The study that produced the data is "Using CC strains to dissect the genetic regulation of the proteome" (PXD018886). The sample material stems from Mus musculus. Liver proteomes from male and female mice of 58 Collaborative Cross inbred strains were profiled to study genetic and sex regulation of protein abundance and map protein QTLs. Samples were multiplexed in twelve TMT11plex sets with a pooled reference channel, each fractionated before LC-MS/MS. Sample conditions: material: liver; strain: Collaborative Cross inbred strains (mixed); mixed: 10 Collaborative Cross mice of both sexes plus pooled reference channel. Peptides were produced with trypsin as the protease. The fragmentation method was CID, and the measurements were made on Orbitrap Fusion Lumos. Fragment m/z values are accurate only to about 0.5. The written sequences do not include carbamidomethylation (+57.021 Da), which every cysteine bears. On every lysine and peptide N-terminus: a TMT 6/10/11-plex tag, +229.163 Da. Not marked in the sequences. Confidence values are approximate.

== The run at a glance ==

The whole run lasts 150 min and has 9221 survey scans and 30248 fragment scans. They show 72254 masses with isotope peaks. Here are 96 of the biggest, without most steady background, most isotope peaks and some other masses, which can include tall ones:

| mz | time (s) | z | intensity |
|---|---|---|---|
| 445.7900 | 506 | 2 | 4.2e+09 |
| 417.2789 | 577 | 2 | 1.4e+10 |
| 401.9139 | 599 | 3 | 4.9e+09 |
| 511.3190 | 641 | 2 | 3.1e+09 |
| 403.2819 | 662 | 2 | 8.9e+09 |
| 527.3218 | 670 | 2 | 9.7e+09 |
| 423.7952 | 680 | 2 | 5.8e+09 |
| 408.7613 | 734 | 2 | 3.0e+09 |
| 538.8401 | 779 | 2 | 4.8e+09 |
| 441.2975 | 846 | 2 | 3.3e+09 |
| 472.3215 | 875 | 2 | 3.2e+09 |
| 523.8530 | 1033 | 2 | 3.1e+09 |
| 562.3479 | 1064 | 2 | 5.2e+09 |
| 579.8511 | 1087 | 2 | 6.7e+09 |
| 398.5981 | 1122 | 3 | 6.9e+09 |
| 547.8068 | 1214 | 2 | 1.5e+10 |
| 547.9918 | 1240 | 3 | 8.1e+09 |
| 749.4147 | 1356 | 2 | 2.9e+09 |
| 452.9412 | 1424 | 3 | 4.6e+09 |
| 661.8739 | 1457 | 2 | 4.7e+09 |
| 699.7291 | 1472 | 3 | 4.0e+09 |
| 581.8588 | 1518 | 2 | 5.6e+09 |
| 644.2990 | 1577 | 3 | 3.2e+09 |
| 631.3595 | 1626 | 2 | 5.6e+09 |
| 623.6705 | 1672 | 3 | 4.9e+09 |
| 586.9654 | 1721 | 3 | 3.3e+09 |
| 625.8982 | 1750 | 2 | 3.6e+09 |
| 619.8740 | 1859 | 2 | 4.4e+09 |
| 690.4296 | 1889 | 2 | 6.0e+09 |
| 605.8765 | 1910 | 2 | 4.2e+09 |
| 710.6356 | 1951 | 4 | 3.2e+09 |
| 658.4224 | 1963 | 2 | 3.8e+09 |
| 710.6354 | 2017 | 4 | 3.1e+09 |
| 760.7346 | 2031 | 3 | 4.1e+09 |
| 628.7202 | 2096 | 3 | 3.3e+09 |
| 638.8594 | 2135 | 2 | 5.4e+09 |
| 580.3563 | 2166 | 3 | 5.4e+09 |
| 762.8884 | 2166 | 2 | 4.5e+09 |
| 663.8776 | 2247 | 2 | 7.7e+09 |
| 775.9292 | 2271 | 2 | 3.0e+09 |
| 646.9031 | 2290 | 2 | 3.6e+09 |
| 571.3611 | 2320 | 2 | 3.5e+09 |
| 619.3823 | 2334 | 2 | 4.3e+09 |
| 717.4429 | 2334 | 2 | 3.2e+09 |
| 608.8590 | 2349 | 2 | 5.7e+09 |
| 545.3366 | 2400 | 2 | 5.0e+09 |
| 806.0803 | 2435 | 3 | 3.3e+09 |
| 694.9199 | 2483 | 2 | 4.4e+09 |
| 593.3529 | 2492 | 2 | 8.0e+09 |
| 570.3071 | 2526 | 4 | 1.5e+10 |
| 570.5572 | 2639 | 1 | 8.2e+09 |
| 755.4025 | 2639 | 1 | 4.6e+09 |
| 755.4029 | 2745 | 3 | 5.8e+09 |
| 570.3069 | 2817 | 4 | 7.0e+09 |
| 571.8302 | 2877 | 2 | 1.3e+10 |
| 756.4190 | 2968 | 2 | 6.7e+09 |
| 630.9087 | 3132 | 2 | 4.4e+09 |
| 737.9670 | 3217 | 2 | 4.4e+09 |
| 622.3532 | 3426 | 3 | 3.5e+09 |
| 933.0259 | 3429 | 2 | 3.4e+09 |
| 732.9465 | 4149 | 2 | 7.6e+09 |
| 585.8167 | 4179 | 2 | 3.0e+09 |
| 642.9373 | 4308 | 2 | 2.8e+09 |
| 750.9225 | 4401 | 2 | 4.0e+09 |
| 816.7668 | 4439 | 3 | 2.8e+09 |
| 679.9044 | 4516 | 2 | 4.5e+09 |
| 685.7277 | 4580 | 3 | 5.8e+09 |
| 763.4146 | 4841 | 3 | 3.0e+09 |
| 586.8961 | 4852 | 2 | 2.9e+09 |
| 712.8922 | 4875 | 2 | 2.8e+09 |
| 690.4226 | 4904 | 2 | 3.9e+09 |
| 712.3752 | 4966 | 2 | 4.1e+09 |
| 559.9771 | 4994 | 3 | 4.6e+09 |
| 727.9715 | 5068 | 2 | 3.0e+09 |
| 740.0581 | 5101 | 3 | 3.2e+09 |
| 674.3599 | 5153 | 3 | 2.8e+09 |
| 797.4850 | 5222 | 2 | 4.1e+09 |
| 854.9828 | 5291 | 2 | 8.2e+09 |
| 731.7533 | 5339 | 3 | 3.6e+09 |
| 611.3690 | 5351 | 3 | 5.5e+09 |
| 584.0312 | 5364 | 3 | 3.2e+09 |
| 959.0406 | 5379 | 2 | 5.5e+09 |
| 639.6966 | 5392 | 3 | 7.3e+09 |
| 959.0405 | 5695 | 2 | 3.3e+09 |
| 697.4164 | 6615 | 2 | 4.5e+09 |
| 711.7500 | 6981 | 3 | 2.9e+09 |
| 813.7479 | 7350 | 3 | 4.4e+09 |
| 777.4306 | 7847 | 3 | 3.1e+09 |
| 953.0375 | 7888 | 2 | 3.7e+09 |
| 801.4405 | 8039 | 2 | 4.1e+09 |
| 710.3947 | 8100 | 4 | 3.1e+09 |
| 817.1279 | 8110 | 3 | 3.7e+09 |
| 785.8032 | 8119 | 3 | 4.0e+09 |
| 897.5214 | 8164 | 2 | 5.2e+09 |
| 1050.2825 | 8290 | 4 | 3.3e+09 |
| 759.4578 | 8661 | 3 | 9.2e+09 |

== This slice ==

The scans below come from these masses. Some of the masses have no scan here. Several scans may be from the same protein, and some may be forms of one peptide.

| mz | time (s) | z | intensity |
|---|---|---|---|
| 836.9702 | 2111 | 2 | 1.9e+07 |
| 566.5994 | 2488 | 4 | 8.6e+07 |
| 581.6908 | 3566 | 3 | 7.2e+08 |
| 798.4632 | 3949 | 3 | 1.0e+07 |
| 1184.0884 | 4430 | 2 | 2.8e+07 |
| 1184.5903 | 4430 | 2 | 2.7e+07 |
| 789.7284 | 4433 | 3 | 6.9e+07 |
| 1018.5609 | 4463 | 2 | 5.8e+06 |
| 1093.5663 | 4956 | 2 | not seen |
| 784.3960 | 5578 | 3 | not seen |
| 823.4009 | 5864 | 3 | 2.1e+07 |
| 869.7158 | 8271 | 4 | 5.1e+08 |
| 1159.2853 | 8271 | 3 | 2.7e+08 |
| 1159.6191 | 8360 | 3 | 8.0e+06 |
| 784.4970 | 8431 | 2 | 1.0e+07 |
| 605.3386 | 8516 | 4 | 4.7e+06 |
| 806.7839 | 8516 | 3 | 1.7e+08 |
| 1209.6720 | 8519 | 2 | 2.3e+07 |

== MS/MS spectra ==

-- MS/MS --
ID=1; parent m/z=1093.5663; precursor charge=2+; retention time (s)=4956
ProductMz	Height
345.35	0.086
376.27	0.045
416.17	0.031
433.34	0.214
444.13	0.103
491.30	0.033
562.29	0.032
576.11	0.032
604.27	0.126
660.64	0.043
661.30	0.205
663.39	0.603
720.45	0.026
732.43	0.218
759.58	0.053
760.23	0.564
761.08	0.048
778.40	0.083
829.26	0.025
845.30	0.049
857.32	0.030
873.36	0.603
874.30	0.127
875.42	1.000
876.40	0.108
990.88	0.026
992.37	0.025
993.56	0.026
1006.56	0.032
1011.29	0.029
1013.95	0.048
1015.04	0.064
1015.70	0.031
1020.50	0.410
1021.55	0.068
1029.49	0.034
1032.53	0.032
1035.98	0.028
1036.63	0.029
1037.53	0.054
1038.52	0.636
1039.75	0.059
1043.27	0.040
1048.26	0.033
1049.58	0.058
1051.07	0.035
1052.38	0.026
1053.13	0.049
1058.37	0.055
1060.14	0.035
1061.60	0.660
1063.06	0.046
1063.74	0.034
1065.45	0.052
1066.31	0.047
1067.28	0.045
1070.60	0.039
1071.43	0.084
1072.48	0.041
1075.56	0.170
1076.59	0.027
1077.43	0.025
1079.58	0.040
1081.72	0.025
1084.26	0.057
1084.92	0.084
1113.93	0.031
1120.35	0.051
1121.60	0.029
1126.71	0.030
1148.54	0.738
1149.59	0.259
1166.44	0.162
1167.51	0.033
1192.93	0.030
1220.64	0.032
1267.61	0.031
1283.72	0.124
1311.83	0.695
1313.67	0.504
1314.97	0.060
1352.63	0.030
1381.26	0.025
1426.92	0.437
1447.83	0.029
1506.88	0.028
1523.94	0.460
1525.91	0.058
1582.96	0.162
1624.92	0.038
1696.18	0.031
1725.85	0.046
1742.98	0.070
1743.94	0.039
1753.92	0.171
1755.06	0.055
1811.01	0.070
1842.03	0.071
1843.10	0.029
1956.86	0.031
Fragment ions: 376.27 = y1; 433.34 = y2; 562.29 = y3; 663.39 = y4; 778.40 = y5; 875.42 = y6; 1038.52 = y7; 1166.44 = y8; 1313.67 = y9; 1426.92 = y10; 1525.91 = y11; 1582.96 = y12; 1742.98 = y13; 1842.03 = y14; 345.35 = b1; 444.13 = b2; 604.27 = b3; 661.30 = b4; 760.23 = b5; 873.36 = b6; 1020.50 = b7; 1148.54 = b8; 1311.83 = b9; 1523.94 = b11; 1624.92 = b12; 1753.92 = b13; 1811.01 = b14; 732.43 = a5; 1283.72 = a9; 761.08 = b5 isotope; 874.30 = b6 isotope; 876.40 = y6 isotope; 1149.59 = b8 isotope; 1167.51 = y8 isotope; 1743.94 = y13 isotope; 1755.06 = b13 isotope; 1843.10 = y14 isotope
Likeliest peptide: DVCGVLFQYPDTEGK (confident, 99%)
Source protein: Glycine dehydrogenase (decarboxylating), mitochondrial (Gldc, Q91W43)

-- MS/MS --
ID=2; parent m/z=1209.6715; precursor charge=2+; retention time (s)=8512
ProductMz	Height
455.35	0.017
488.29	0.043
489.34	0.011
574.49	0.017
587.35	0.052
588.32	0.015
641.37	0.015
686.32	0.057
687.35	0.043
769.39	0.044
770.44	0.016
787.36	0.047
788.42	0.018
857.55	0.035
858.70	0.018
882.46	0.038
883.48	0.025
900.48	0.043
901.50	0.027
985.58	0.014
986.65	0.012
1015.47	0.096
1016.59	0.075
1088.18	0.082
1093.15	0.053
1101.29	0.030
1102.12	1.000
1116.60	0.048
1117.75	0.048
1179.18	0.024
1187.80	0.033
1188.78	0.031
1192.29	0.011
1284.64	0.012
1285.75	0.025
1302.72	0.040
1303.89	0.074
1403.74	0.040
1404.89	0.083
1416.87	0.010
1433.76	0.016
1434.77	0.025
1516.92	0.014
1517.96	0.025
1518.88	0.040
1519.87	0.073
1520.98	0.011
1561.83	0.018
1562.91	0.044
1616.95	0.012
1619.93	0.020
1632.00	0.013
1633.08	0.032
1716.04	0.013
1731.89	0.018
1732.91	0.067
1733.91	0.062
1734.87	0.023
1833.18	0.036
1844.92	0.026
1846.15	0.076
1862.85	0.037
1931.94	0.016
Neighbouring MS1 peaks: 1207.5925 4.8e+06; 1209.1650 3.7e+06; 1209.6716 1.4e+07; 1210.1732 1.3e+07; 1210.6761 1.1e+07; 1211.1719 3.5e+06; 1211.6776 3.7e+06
Fragment ions: 857.55 = y6; 985.58 = y7; 1403.74 = y10; 1518.88 = y11; 1732.91 = y13; 488.29 = b2; 587.35 = b3; 686.32 = b4; 787.36 = b5; 900.48 = b6; 1015.47 = b7; 1433.76 = b10; 1561.83 = b11; 1731.89 = b13; 1844.92 = b14; 1285.75 = y9-NH3; 769.39 = b5-H2O; 882.46 = b6-H2O; 489.34 = b2 isotope; 588.32 = b3 isotope; 770.44 = b5-H2O isotope; 788.42 = b5 isotope; 858.70 = y6 isotope; 901.50 = b6 isotope; 1016.59 = b7 isotope; 1733.91 = y13 isotope
Likeliest peptide: EEVVTIDTWMQGLLKPT (confident, 99%)
Source protein: Glutathione S-transferase P 1 (Gstp1, P19157) (or a close relative)

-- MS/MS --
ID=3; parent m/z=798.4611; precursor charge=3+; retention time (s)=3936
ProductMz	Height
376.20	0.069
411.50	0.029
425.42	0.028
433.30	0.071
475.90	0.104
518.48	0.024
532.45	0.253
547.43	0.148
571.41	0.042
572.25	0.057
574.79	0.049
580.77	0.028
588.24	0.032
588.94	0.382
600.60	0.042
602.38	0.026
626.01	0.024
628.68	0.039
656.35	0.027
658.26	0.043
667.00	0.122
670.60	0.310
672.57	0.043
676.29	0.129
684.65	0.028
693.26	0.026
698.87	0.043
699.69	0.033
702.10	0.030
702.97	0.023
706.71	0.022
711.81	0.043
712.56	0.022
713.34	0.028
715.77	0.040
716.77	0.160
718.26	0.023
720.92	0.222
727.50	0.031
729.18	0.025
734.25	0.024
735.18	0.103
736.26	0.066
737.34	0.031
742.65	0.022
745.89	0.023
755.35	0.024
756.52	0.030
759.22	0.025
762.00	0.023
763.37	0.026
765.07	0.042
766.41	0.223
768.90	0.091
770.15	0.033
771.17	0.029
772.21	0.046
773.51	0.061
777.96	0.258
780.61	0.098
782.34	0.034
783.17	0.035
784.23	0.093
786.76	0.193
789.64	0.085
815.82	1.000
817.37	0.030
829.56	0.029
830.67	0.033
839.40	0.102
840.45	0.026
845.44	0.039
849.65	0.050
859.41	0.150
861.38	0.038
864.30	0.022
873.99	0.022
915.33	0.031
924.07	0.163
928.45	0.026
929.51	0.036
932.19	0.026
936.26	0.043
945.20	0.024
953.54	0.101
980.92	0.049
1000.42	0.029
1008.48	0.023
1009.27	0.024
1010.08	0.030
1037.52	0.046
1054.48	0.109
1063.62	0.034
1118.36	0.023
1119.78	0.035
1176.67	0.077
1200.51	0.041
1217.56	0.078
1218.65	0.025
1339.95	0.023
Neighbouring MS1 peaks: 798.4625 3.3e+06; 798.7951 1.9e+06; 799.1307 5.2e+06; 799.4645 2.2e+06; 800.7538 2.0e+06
Fragment ions: 376.20 = y1; 433.30 = y2; 547.43 = y3; 676.29 = y4; 839.40 = y5; 953.54 = y6; 1054.48 = y7; 1217.56 = y8; 849.65 = b3; 475.90 = b4^2; 1063.62 = b5; 532.45 = b5^2; 1176.67 = b6; 588.94 = b6^2; 1339.95 = b7; 670.60 = b7^2; 720.92 = b8^2; 777.96 = b9^2; 859.41 = b10^2; 924.07 = b11^2; 768.90 = b9-H2O^2; 840.45 = y5 isotope; 1218.65 = y8 isotope
Likeliest peptide: KYVTLIYTNYENGK (confident, 99%)
Source protein: Glutathione S-transferase P 1 (Gstp1, P19157)

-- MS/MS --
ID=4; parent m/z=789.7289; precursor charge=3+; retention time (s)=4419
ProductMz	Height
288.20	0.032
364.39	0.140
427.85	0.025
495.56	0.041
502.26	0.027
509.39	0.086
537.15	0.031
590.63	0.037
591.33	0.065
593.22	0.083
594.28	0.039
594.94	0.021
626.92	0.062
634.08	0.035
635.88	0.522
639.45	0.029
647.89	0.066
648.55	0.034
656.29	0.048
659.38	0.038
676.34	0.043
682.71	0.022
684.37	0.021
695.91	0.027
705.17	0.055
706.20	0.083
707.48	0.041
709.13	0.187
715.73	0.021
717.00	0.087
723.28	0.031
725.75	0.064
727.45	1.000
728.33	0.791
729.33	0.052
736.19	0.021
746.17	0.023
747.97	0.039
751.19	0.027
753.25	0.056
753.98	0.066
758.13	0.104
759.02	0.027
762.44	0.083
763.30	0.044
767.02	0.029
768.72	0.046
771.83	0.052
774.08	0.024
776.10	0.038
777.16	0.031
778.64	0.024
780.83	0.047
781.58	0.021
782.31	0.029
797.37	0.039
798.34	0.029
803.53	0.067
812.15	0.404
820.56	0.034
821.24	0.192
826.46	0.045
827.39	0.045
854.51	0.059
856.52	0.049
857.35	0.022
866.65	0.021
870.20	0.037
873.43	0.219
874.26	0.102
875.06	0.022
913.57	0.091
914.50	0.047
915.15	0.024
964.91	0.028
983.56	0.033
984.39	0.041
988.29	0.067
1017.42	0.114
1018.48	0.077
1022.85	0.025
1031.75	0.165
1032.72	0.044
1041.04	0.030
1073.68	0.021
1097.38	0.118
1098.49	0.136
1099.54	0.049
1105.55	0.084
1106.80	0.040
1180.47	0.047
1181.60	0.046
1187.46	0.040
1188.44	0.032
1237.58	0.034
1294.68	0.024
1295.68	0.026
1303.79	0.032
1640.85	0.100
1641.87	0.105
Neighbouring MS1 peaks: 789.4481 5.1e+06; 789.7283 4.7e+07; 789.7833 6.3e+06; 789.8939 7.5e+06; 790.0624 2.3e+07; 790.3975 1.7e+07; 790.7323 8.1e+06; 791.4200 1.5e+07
Fragment ions: 288.20 = y2; 502.26 = y4; 727.45 = y6; 364.39 = y6^2; 913.57 = y8; 1073.68 = y9; 593.22 = b3; 797.37 = b5; 854.51 = b6; 1017.42 = b7; 509.39 = b7^2; 1180.47 = b8; 1294.68 = b9; 1640.85 = b12; 821.24 = b12^2; 1097.38 = b17^2; 762.44 = b11-H2O^2; 812.15 = b12-H2O^2; 1031.75 = b16-H2O^2; 914.50 = y8 isotope; 1018.48 = b7 isotope; 1641.87 = b12 isotope
Likeliest peptide: SYIGM(+15.99)GYYNCSVPQTILR (confident, 99%)
Source protein: Glycine dehydrogenase (decarboxylating), mitochondrial (Gldc, Q91W43)

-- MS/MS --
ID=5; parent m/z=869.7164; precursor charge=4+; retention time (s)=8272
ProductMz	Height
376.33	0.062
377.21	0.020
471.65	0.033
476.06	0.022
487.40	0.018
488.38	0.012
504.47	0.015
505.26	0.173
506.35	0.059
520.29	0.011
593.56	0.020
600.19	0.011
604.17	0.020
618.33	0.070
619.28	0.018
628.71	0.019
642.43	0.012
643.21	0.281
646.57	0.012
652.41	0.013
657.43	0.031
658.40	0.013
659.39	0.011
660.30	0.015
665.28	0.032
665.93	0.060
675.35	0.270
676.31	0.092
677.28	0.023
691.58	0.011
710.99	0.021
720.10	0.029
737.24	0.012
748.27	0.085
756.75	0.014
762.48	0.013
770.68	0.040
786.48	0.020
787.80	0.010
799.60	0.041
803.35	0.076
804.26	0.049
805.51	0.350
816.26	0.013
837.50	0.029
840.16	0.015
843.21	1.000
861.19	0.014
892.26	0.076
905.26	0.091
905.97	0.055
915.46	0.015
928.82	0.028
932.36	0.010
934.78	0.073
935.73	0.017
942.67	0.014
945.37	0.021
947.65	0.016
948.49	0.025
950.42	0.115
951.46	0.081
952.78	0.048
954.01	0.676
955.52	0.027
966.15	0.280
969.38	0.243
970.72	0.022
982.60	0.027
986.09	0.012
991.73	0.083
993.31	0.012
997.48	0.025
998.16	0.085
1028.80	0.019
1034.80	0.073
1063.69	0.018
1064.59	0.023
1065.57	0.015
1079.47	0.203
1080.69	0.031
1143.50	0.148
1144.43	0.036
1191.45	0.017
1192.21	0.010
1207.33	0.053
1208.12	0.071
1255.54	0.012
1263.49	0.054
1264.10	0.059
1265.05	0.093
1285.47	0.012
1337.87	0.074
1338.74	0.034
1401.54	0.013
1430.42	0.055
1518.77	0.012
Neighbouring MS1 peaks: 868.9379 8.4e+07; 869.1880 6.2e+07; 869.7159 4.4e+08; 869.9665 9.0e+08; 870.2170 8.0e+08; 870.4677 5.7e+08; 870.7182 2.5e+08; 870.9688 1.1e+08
Fragment ions: 376.33 = y1; 505.26 = y2; 618.33 = y3; 675.35 = y4; 803.35 = y5; 950.42 = y6; 991.73 = y15^2; 643.21 = b9^2; 748.27 = b11^2; 805.51 = b12^2; 905.26 = b14^2; 969.38 = b15^2; 997.48 = b16^2; 1079.47 = b17^2; 1143.50 = b18^2; 657.43 = y4-H2O; 377.21 = y1 isotope; 619.28 = y3 isotope; 658.40 = y4-H2O isotope; 676.31 = y4 isotope; 951.46 = y6 isotope
Likeliest peptide: EFANIHPFVPLDQAQGYQQLFQGLEK (confident, 99%)
Source protein: Glycine dehydrogenase (decarboxylating), mitochondrial (Gldc, Q91W43)

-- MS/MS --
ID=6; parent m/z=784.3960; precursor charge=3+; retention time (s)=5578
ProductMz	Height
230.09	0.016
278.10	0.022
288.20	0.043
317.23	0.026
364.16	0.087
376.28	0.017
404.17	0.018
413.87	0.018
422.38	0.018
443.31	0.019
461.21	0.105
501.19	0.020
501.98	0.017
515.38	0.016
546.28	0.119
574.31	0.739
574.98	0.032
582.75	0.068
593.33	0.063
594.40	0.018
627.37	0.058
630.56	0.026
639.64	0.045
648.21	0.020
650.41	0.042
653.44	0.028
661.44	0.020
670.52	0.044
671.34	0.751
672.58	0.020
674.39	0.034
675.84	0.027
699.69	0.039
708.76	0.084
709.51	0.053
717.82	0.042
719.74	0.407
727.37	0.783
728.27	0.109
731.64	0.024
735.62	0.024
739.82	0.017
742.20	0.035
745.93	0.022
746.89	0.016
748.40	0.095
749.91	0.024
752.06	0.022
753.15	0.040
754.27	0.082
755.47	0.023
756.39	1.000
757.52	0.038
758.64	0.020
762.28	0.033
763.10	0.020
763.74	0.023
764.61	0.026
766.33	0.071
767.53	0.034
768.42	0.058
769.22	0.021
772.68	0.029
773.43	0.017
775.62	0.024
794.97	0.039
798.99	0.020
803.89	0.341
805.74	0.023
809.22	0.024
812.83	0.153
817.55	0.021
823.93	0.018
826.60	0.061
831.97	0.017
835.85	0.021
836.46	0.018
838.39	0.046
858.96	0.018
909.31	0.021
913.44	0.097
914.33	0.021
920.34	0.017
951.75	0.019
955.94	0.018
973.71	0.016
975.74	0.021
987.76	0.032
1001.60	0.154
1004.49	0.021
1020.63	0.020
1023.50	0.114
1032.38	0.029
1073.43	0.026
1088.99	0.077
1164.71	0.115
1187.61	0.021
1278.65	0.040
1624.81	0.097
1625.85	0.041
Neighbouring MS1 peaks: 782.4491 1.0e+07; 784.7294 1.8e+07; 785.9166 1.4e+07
Compared with scan 4, the neutral mass is about 16.00 Da lighter. Recurring here: that scan's b3, y2, y6, y6^2 and y8. Shifted by that mass: scan 4's b6 to 838.39, b7 to 1001.60, b8 to 1164.71, b9 to 1278.65, b12 to 1624.81.
Fragment ions: 288.20 = y2; 630.56 = y5; 727.37 = y6; 364.16 = y6^2; 826.60 = y7; 913.44 = y8; 1187.61 = y10; 675.84 = y11^2; 317.23 = b1; 593.33 = b3; 650.41 = b4; 838.39 = b6; 1001.60 = b7; 1164.71 = b8; 1278.65 = b9; 719.74 = b10^2; 1624.81 = b12; 812.83 = b12^2; 748.40 = y12-H2O^2; 754.27 = b11-H2O^2; 803.89 = b12-H2O^2; 1023.50 = b16-H2O^2; 594.40 = b3 isotope; 728.27 = y6 isotope; 914.33 = y8 isotope; 1625.85 = b12 isotope
Likeliest peptide: SYIGMGYYNCSVPQTILR (confident, 99%)
Source protein: Glycine dehydrogenase (decarboxylating), mitochondrial (Gldc, Q91W43)

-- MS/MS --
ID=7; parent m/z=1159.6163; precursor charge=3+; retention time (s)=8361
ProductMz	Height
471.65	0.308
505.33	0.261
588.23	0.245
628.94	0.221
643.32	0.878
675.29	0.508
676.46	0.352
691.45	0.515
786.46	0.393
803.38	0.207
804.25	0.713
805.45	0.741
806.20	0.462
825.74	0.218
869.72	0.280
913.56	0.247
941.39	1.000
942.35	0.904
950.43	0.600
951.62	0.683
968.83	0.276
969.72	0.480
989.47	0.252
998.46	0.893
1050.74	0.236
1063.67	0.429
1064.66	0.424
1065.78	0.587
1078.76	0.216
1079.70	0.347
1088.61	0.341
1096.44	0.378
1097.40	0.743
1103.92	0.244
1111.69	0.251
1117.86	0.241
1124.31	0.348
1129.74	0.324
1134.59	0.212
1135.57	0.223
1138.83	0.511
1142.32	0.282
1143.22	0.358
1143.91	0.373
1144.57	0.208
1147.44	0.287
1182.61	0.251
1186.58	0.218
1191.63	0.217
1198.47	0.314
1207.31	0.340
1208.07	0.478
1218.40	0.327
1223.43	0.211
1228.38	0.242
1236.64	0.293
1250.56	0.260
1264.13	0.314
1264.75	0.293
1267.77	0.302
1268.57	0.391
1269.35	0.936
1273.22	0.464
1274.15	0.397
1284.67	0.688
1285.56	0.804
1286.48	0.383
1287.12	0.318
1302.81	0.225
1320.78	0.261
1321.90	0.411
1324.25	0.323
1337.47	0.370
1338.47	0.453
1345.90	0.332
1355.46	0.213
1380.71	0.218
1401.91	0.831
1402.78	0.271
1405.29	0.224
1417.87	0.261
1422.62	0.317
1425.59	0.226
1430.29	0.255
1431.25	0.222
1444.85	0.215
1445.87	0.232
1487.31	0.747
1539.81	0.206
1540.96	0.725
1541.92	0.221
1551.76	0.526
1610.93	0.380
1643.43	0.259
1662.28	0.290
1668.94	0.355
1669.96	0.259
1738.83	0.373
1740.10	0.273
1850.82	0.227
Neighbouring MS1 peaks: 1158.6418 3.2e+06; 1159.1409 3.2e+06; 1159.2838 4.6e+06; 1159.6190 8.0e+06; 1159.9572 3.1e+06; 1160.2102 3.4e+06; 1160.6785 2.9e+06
Fragment ions: 505.33 = y2; 675.29 = y4; 803.38 = y5; 950.43 = y6; 1063.67 = y7; 1191.63 = y8; 1539.81 = y11; 1096.44 = y17^2; 471.65 = b6^2; 1186.58 = b8; 1285.56 = b9; 643.32 = b9^2; 969.72 = b15^2; 998.46 = b16^2; 1079.70 = b17^2; 1143.91 = b18^2; 1208.07 = b19^2; 1264.13 = b20^2; 1337.47 = b21^2; 1401.91 = b22^2; 1430.29 = b23^2; 1551.76 = b25^2; 1134.59 = b18-H2O^2; 869.72 = y13^2 or b13^2; 1268.57 = y20^2 or b9-NH3; 1738.83 = y13 or b13; 1286.48 = b9 isotope
Likeliest peptide: EFAN(+0.98)IHPFVPLDQAQGYQQLFQGLEK (tentative, 45%); or EFANIHPFVPLDQAQ(+0.98)GYQQLFQGLEK (doubtful, 20%); or EFANIHPFVPLDQAQGYQ(+0.98)QLFQGLEK (doubtful, 15%)
Source protein: Glycine dehydrogenase (decarboxylating), mitochondrial (Gldc, Q91W43), if the peptide is right

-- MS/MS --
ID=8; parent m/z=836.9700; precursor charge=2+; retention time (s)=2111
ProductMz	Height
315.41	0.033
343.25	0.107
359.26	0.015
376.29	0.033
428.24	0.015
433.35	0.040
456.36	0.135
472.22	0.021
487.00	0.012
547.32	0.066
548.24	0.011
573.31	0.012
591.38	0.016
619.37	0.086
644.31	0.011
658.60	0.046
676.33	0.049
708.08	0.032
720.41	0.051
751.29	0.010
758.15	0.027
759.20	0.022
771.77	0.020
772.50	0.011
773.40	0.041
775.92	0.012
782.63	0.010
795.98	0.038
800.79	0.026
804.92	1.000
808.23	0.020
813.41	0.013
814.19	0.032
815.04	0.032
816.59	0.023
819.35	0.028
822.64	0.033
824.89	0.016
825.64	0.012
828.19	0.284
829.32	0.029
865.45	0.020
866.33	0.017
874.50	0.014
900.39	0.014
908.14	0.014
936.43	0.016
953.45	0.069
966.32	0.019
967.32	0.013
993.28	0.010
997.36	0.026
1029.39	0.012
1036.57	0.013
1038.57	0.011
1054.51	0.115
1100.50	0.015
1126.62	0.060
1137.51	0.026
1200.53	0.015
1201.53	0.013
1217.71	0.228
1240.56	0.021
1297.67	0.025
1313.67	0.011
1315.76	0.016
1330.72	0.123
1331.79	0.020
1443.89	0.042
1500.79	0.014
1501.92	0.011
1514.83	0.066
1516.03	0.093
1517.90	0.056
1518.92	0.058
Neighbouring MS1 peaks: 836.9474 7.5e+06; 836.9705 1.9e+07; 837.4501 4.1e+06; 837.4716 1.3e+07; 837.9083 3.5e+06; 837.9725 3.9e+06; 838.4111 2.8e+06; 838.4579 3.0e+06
Relative to scan 3, this peptide measures about 720.44 Da lighter. Recurring here: scan 3's y1, y2, y3, y4, y6, y7 and y8. Moved by the same mass: that scan's b5 to 343.25 (b1 here), b6 to 456.36 (b2 here), b7 to 619.37 (b3 here).
Fragment ions: 376.29 = y1; 433.35 = y2; 547.32 = y3; 676.33 = y4; 953.45 = y6; 1054.51 = y7; 1217.71 = y8; 1330.72 = y9; 343.25 = b1; 456.36 = b2; 619.37 = b3; 720.41 = b4; 1126.62 = b7; 1240.56 = b8; 1297.67 = b9; 816.59 = b5-H2O; 828.19 = precursor-H2O^2; 548.24 = y3 isotope; 1331.79 = y9 isotope
Likeliest peptide: LIYTNYENGK (confident, 99%)
Source protein: Glutathione S-transferase P 1 (Gstp1, P19157)

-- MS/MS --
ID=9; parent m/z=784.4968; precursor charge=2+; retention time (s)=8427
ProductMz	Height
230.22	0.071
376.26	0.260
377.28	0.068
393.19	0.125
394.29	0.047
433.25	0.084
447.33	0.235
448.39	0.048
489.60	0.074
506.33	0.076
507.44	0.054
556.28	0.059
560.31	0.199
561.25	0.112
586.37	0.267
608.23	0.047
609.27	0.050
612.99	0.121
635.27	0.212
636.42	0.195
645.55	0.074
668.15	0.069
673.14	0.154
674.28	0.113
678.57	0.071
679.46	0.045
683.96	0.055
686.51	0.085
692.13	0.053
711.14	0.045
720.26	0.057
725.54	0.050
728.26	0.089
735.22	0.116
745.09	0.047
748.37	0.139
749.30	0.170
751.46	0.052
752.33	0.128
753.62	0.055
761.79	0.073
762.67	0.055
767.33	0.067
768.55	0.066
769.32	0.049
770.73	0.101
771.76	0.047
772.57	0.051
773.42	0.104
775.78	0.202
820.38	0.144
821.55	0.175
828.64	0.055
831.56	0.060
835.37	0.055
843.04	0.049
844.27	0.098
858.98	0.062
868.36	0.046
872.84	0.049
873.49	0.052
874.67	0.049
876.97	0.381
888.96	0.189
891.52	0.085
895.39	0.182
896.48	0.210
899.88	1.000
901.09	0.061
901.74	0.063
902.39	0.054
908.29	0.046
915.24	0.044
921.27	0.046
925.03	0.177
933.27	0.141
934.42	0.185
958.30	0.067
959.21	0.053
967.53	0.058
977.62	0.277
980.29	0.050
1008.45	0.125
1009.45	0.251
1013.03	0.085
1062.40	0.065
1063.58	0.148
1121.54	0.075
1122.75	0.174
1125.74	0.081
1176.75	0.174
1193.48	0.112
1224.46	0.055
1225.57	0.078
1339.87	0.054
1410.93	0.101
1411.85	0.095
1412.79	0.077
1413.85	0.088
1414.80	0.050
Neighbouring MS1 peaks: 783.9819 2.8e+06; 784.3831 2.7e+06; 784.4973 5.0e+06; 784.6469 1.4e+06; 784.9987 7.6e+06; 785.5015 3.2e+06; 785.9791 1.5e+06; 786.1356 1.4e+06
Fragment ions: 376.26 = y1; 447.33 = y2; 560.31 = y3; 820.38 = y5; 393.19 = b1; 506.33 = b2; 635.27 = b3; 748.37 = b4; 895.39 = b5; 1008.45 = b6; 1121.54 = b7; 377.28 = y1 isotope; 394.29 = b1 isotope; 448.39 = y2 isotope
Likeliest peptide: YLELFLLAK (confident, 99%)
Source protein: Myb-binding protein 1A (Mybbp1a, Q7TPV4)

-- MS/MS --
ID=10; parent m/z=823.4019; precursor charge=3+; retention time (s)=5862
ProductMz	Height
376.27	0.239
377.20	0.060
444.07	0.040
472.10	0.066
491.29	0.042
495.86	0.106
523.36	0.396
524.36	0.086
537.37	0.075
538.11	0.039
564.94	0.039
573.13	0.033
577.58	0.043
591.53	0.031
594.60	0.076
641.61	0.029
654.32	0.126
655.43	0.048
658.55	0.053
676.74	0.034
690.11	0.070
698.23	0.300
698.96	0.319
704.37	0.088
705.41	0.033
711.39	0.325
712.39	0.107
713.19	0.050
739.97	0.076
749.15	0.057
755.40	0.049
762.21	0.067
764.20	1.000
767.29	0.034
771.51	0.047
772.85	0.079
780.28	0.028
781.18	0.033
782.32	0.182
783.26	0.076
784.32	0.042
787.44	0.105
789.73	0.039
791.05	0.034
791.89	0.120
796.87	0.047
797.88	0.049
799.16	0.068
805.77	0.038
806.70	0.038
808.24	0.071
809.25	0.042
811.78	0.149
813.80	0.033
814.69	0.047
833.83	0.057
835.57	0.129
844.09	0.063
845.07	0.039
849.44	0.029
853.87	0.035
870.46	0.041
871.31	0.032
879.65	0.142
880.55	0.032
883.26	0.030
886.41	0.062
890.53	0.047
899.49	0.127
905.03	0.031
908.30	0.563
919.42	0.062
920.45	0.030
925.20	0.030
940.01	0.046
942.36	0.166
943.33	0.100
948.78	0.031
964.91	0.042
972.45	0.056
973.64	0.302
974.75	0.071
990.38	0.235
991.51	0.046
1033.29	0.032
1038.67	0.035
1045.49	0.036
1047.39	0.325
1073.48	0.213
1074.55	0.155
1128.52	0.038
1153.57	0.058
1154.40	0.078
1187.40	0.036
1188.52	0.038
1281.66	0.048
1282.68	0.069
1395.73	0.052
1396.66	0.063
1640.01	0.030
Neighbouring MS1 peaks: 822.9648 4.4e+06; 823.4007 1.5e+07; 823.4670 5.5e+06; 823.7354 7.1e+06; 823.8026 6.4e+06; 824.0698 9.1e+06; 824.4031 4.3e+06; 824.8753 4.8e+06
Fragment ions: 376.27 = y1; 523.36 = y2; 654.32 = y3; 711.39 = y4; 782.32 = y5; 942.36 = y6; 1073.48 = y7; 739.97 = y10^2; 704.37 = b4; 919.42 = b6; 495.86 = b7^2; 1153.57 = b8; 1281.66 = b9; 1395.73 = b10; 698.23 = b10^2; 764.20 = b11^2; 879.65 = b13^2; 908.30 = b14^2; 973.64 = b15^2; 1047.39 = b16^2; 972.45 = b7-H2O; 377.20 = y1 isotope; 524.36 = y2 isotope; 655.43 = y3 isotope; 705.41 = b4 isotope; 712.39 = y4 isotope; 783.26 = y5 isotope; 920.45 = b6 isotope; 943.33 = y6 isotope; 1074.55 = y7 isotope
Likeliest peptide: EITMSQAYQNMCAGMFK (confident, 99%)
Source protein: N-alpha-acetyltransferase 35, NatC auxiliary subunit (Naa35, Q6PHQ8)

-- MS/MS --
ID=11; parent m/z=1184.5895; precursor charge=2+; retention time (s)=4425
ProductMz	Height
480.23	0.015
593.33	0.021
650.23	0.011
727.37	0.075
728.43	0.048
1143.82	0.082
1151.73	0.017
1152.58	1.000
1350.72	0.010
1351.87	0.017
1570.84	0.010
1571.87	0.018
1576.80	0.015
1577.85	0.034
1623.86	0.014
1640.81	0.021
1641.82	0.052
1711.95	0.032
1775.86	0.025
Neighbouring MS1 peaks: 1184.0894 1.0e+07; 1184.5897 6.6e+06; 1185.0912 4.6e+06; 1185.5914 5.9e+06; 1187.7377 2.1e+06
Fragment ions: 727.37 = y6; 480.23 = b2; 593.33 = b3; 1640.81 = b12; 1152.58 = a8
Likeliest peptide: SYIGM(+15.99)GYYNCSVPQTILR selected as M+1 (fairly confident, 90%)
Source protein: Glycine dehydrogenase (decarboxylating), mitochondrial (Gldc, Q91W43)

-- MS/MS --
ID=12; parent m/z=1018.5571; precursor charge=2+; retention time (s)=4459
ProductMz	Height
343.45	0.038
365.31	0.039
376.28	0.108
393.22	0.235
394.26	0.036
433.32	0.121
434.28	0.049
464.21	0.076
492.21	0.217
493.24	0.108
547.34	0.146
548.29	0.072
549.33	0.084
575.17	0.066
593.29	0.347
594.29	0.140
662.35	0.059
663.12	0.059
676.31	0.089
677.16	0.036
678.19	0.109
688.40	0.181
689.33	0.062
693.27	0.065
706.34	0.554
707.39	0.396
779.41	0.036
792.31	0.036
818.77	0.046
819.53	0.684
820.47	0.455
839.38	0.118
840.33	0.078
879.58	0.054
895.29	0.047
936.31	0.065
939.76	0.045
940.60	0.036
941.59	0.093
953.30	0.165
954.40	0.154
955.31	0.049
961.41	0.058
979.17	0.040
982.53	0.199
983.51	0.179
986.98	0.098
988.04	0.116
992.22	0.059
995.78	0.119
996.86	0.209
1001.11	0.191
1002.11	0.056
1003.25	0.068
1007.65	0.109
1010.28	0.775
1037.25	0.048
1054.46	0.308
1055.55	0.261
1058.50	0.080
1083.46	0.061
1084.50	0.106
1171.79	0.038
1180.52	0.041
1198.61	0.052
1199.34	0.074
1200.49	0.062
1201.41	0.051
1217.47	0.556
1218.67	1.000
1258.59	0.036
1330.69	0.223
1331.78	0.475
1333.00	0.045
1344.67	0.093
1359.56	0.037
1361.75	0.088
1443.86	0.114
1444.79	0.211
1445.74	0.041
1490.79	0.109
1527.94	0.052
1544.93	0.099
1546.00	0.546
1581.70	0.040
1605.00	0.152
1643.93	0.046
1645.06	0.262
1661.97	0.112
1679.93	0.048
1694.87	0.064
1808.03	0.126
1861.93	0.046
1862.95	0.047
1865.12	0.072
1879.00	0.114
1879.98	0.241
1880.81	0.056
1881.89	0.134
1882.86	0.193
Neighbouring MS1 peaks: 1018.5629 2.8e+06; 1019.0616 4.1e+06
Relative to scan 3, the neutral mass is about 357.26 Da lighter. Recurring here: scan 3's y1, y2, y3, y4, y5, y6, y7 and y8. Shifted by that mass: that scan's b3 to 492.21 (b2 here), b5 to 706.34 (b4 here), b6 to 819.53 (b5 here), b7 to 982.53 (b6 here).
Fragment ions: 376.28 = y1; 433.32 = y2; 547.34 = y3; 676.31 = y4; 839.38 = y5; 953.30 = y6; 1054.46 = y7; 1217.47 = y8; 1330.69 = y9; 1443.86 = y10; 1544.93 = y11; 393.22 = b1; 492.21 = b2; 593.29 = b3; 706.34 = b4; 819.53 = b5; 982.53 = b6; 1083.46 = b7; 936.31 = y6-NH3; 575.17 = b3-H2O; 688.40 = b4-H2O; 1180.52 = b8-NH3; 365.31 = a1; 464.21 = a2; 394.26 = b1 isotope; 434.28 = y2 isotope; 594.29 = b3 isotope; 677.16 = y4 isotope; 820.47 = b5 isotope; 840.33 = y5 isotope; 1055.55 = y7 isotope
Likeliest peptide: YVTLIYTNYENGK (confident, 99%)
Source protein: Glutathione S-transferase P 1 (Gstp1, P19157)

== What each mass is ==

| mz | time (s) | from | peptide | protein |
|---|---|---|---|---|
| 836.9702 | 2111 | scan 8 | LIYTNYENGK | Gstp1 |
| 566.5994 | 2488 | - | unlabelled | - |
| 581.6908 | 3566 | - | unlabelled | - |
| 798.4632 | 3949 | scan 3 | KYVTLIYTNYENGK | Gstp1 |
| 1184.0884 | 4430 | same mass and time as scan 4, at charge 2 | SYIGM(+15.99)GYYNCSVPQTILR | Gldc |
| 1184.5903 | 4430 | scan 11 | SYIGM(+15.99)GYYNCSVPQTILR selected as M+1 | Gldc |
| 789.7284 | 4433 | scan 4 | SYIGM(+15.99)GYYNCSVPQTILR | Gldc |
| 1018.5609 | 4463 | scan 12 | YVTLIYTNYENGK | Gstp1 |
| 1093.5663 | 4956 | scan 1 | DVCGVLFQYPDTEGK | Gldc |
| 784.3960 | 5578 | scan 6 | SYIGMGYYNCSVPQTILR | Gldc |
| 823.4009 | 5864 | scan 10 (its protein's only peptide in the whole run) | EITMSQAYQNMCAGMFK | Naa35 (rests on one peptide) |
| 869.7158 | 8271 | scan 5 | EFANIHPFVPLDQAQGYQQLFQGLEK | Gldc |
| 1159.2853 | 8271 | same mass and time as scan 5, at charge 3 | EFANIHPFVPLDQAQGYQQLFQGLEK | Gldc |
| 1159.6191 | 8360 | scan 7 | EFAN(+0.98)IHPFVPLDQAQGYQQLFQGLEK (only a guess) | Gldc, if the peptide is right |
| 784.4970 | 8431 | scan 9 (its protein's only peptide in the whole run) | YLELFLLAK | Mybbp1a (rests on one peptide) |
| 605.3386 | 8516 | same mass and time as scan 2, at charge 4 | EEVVTIDTWMQGLLKPT | Gstp1 (or a close relative) |
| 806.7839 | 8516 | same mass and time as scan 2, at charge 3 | EEVVTIDTWMQGLLKPT | Gstp1 (or a close relative) |
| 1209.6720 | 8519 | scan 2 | EEVVTIDTWMQGLLKPT | Gstp1 (or a close relative) |

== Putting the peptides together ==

- Scans 1, 4, 5, 6 and 11: 3 peptides of Glycine dehydrogenase (decarboxylating), mitochondrial (Gldc, Q91W43). These scans cover residues 137-154, 263-277 and 580-605 of its 1025 residues. Scan 7 may belong here too.
- Scans 2, 3, 8 and 12: 4 peptides of Glutathione S-transferase P 1 (Gstp1, P19157). These scans cover residues 31-47 and 103-116 of its 210 residues. 1 of the peptides could also come from a close relative.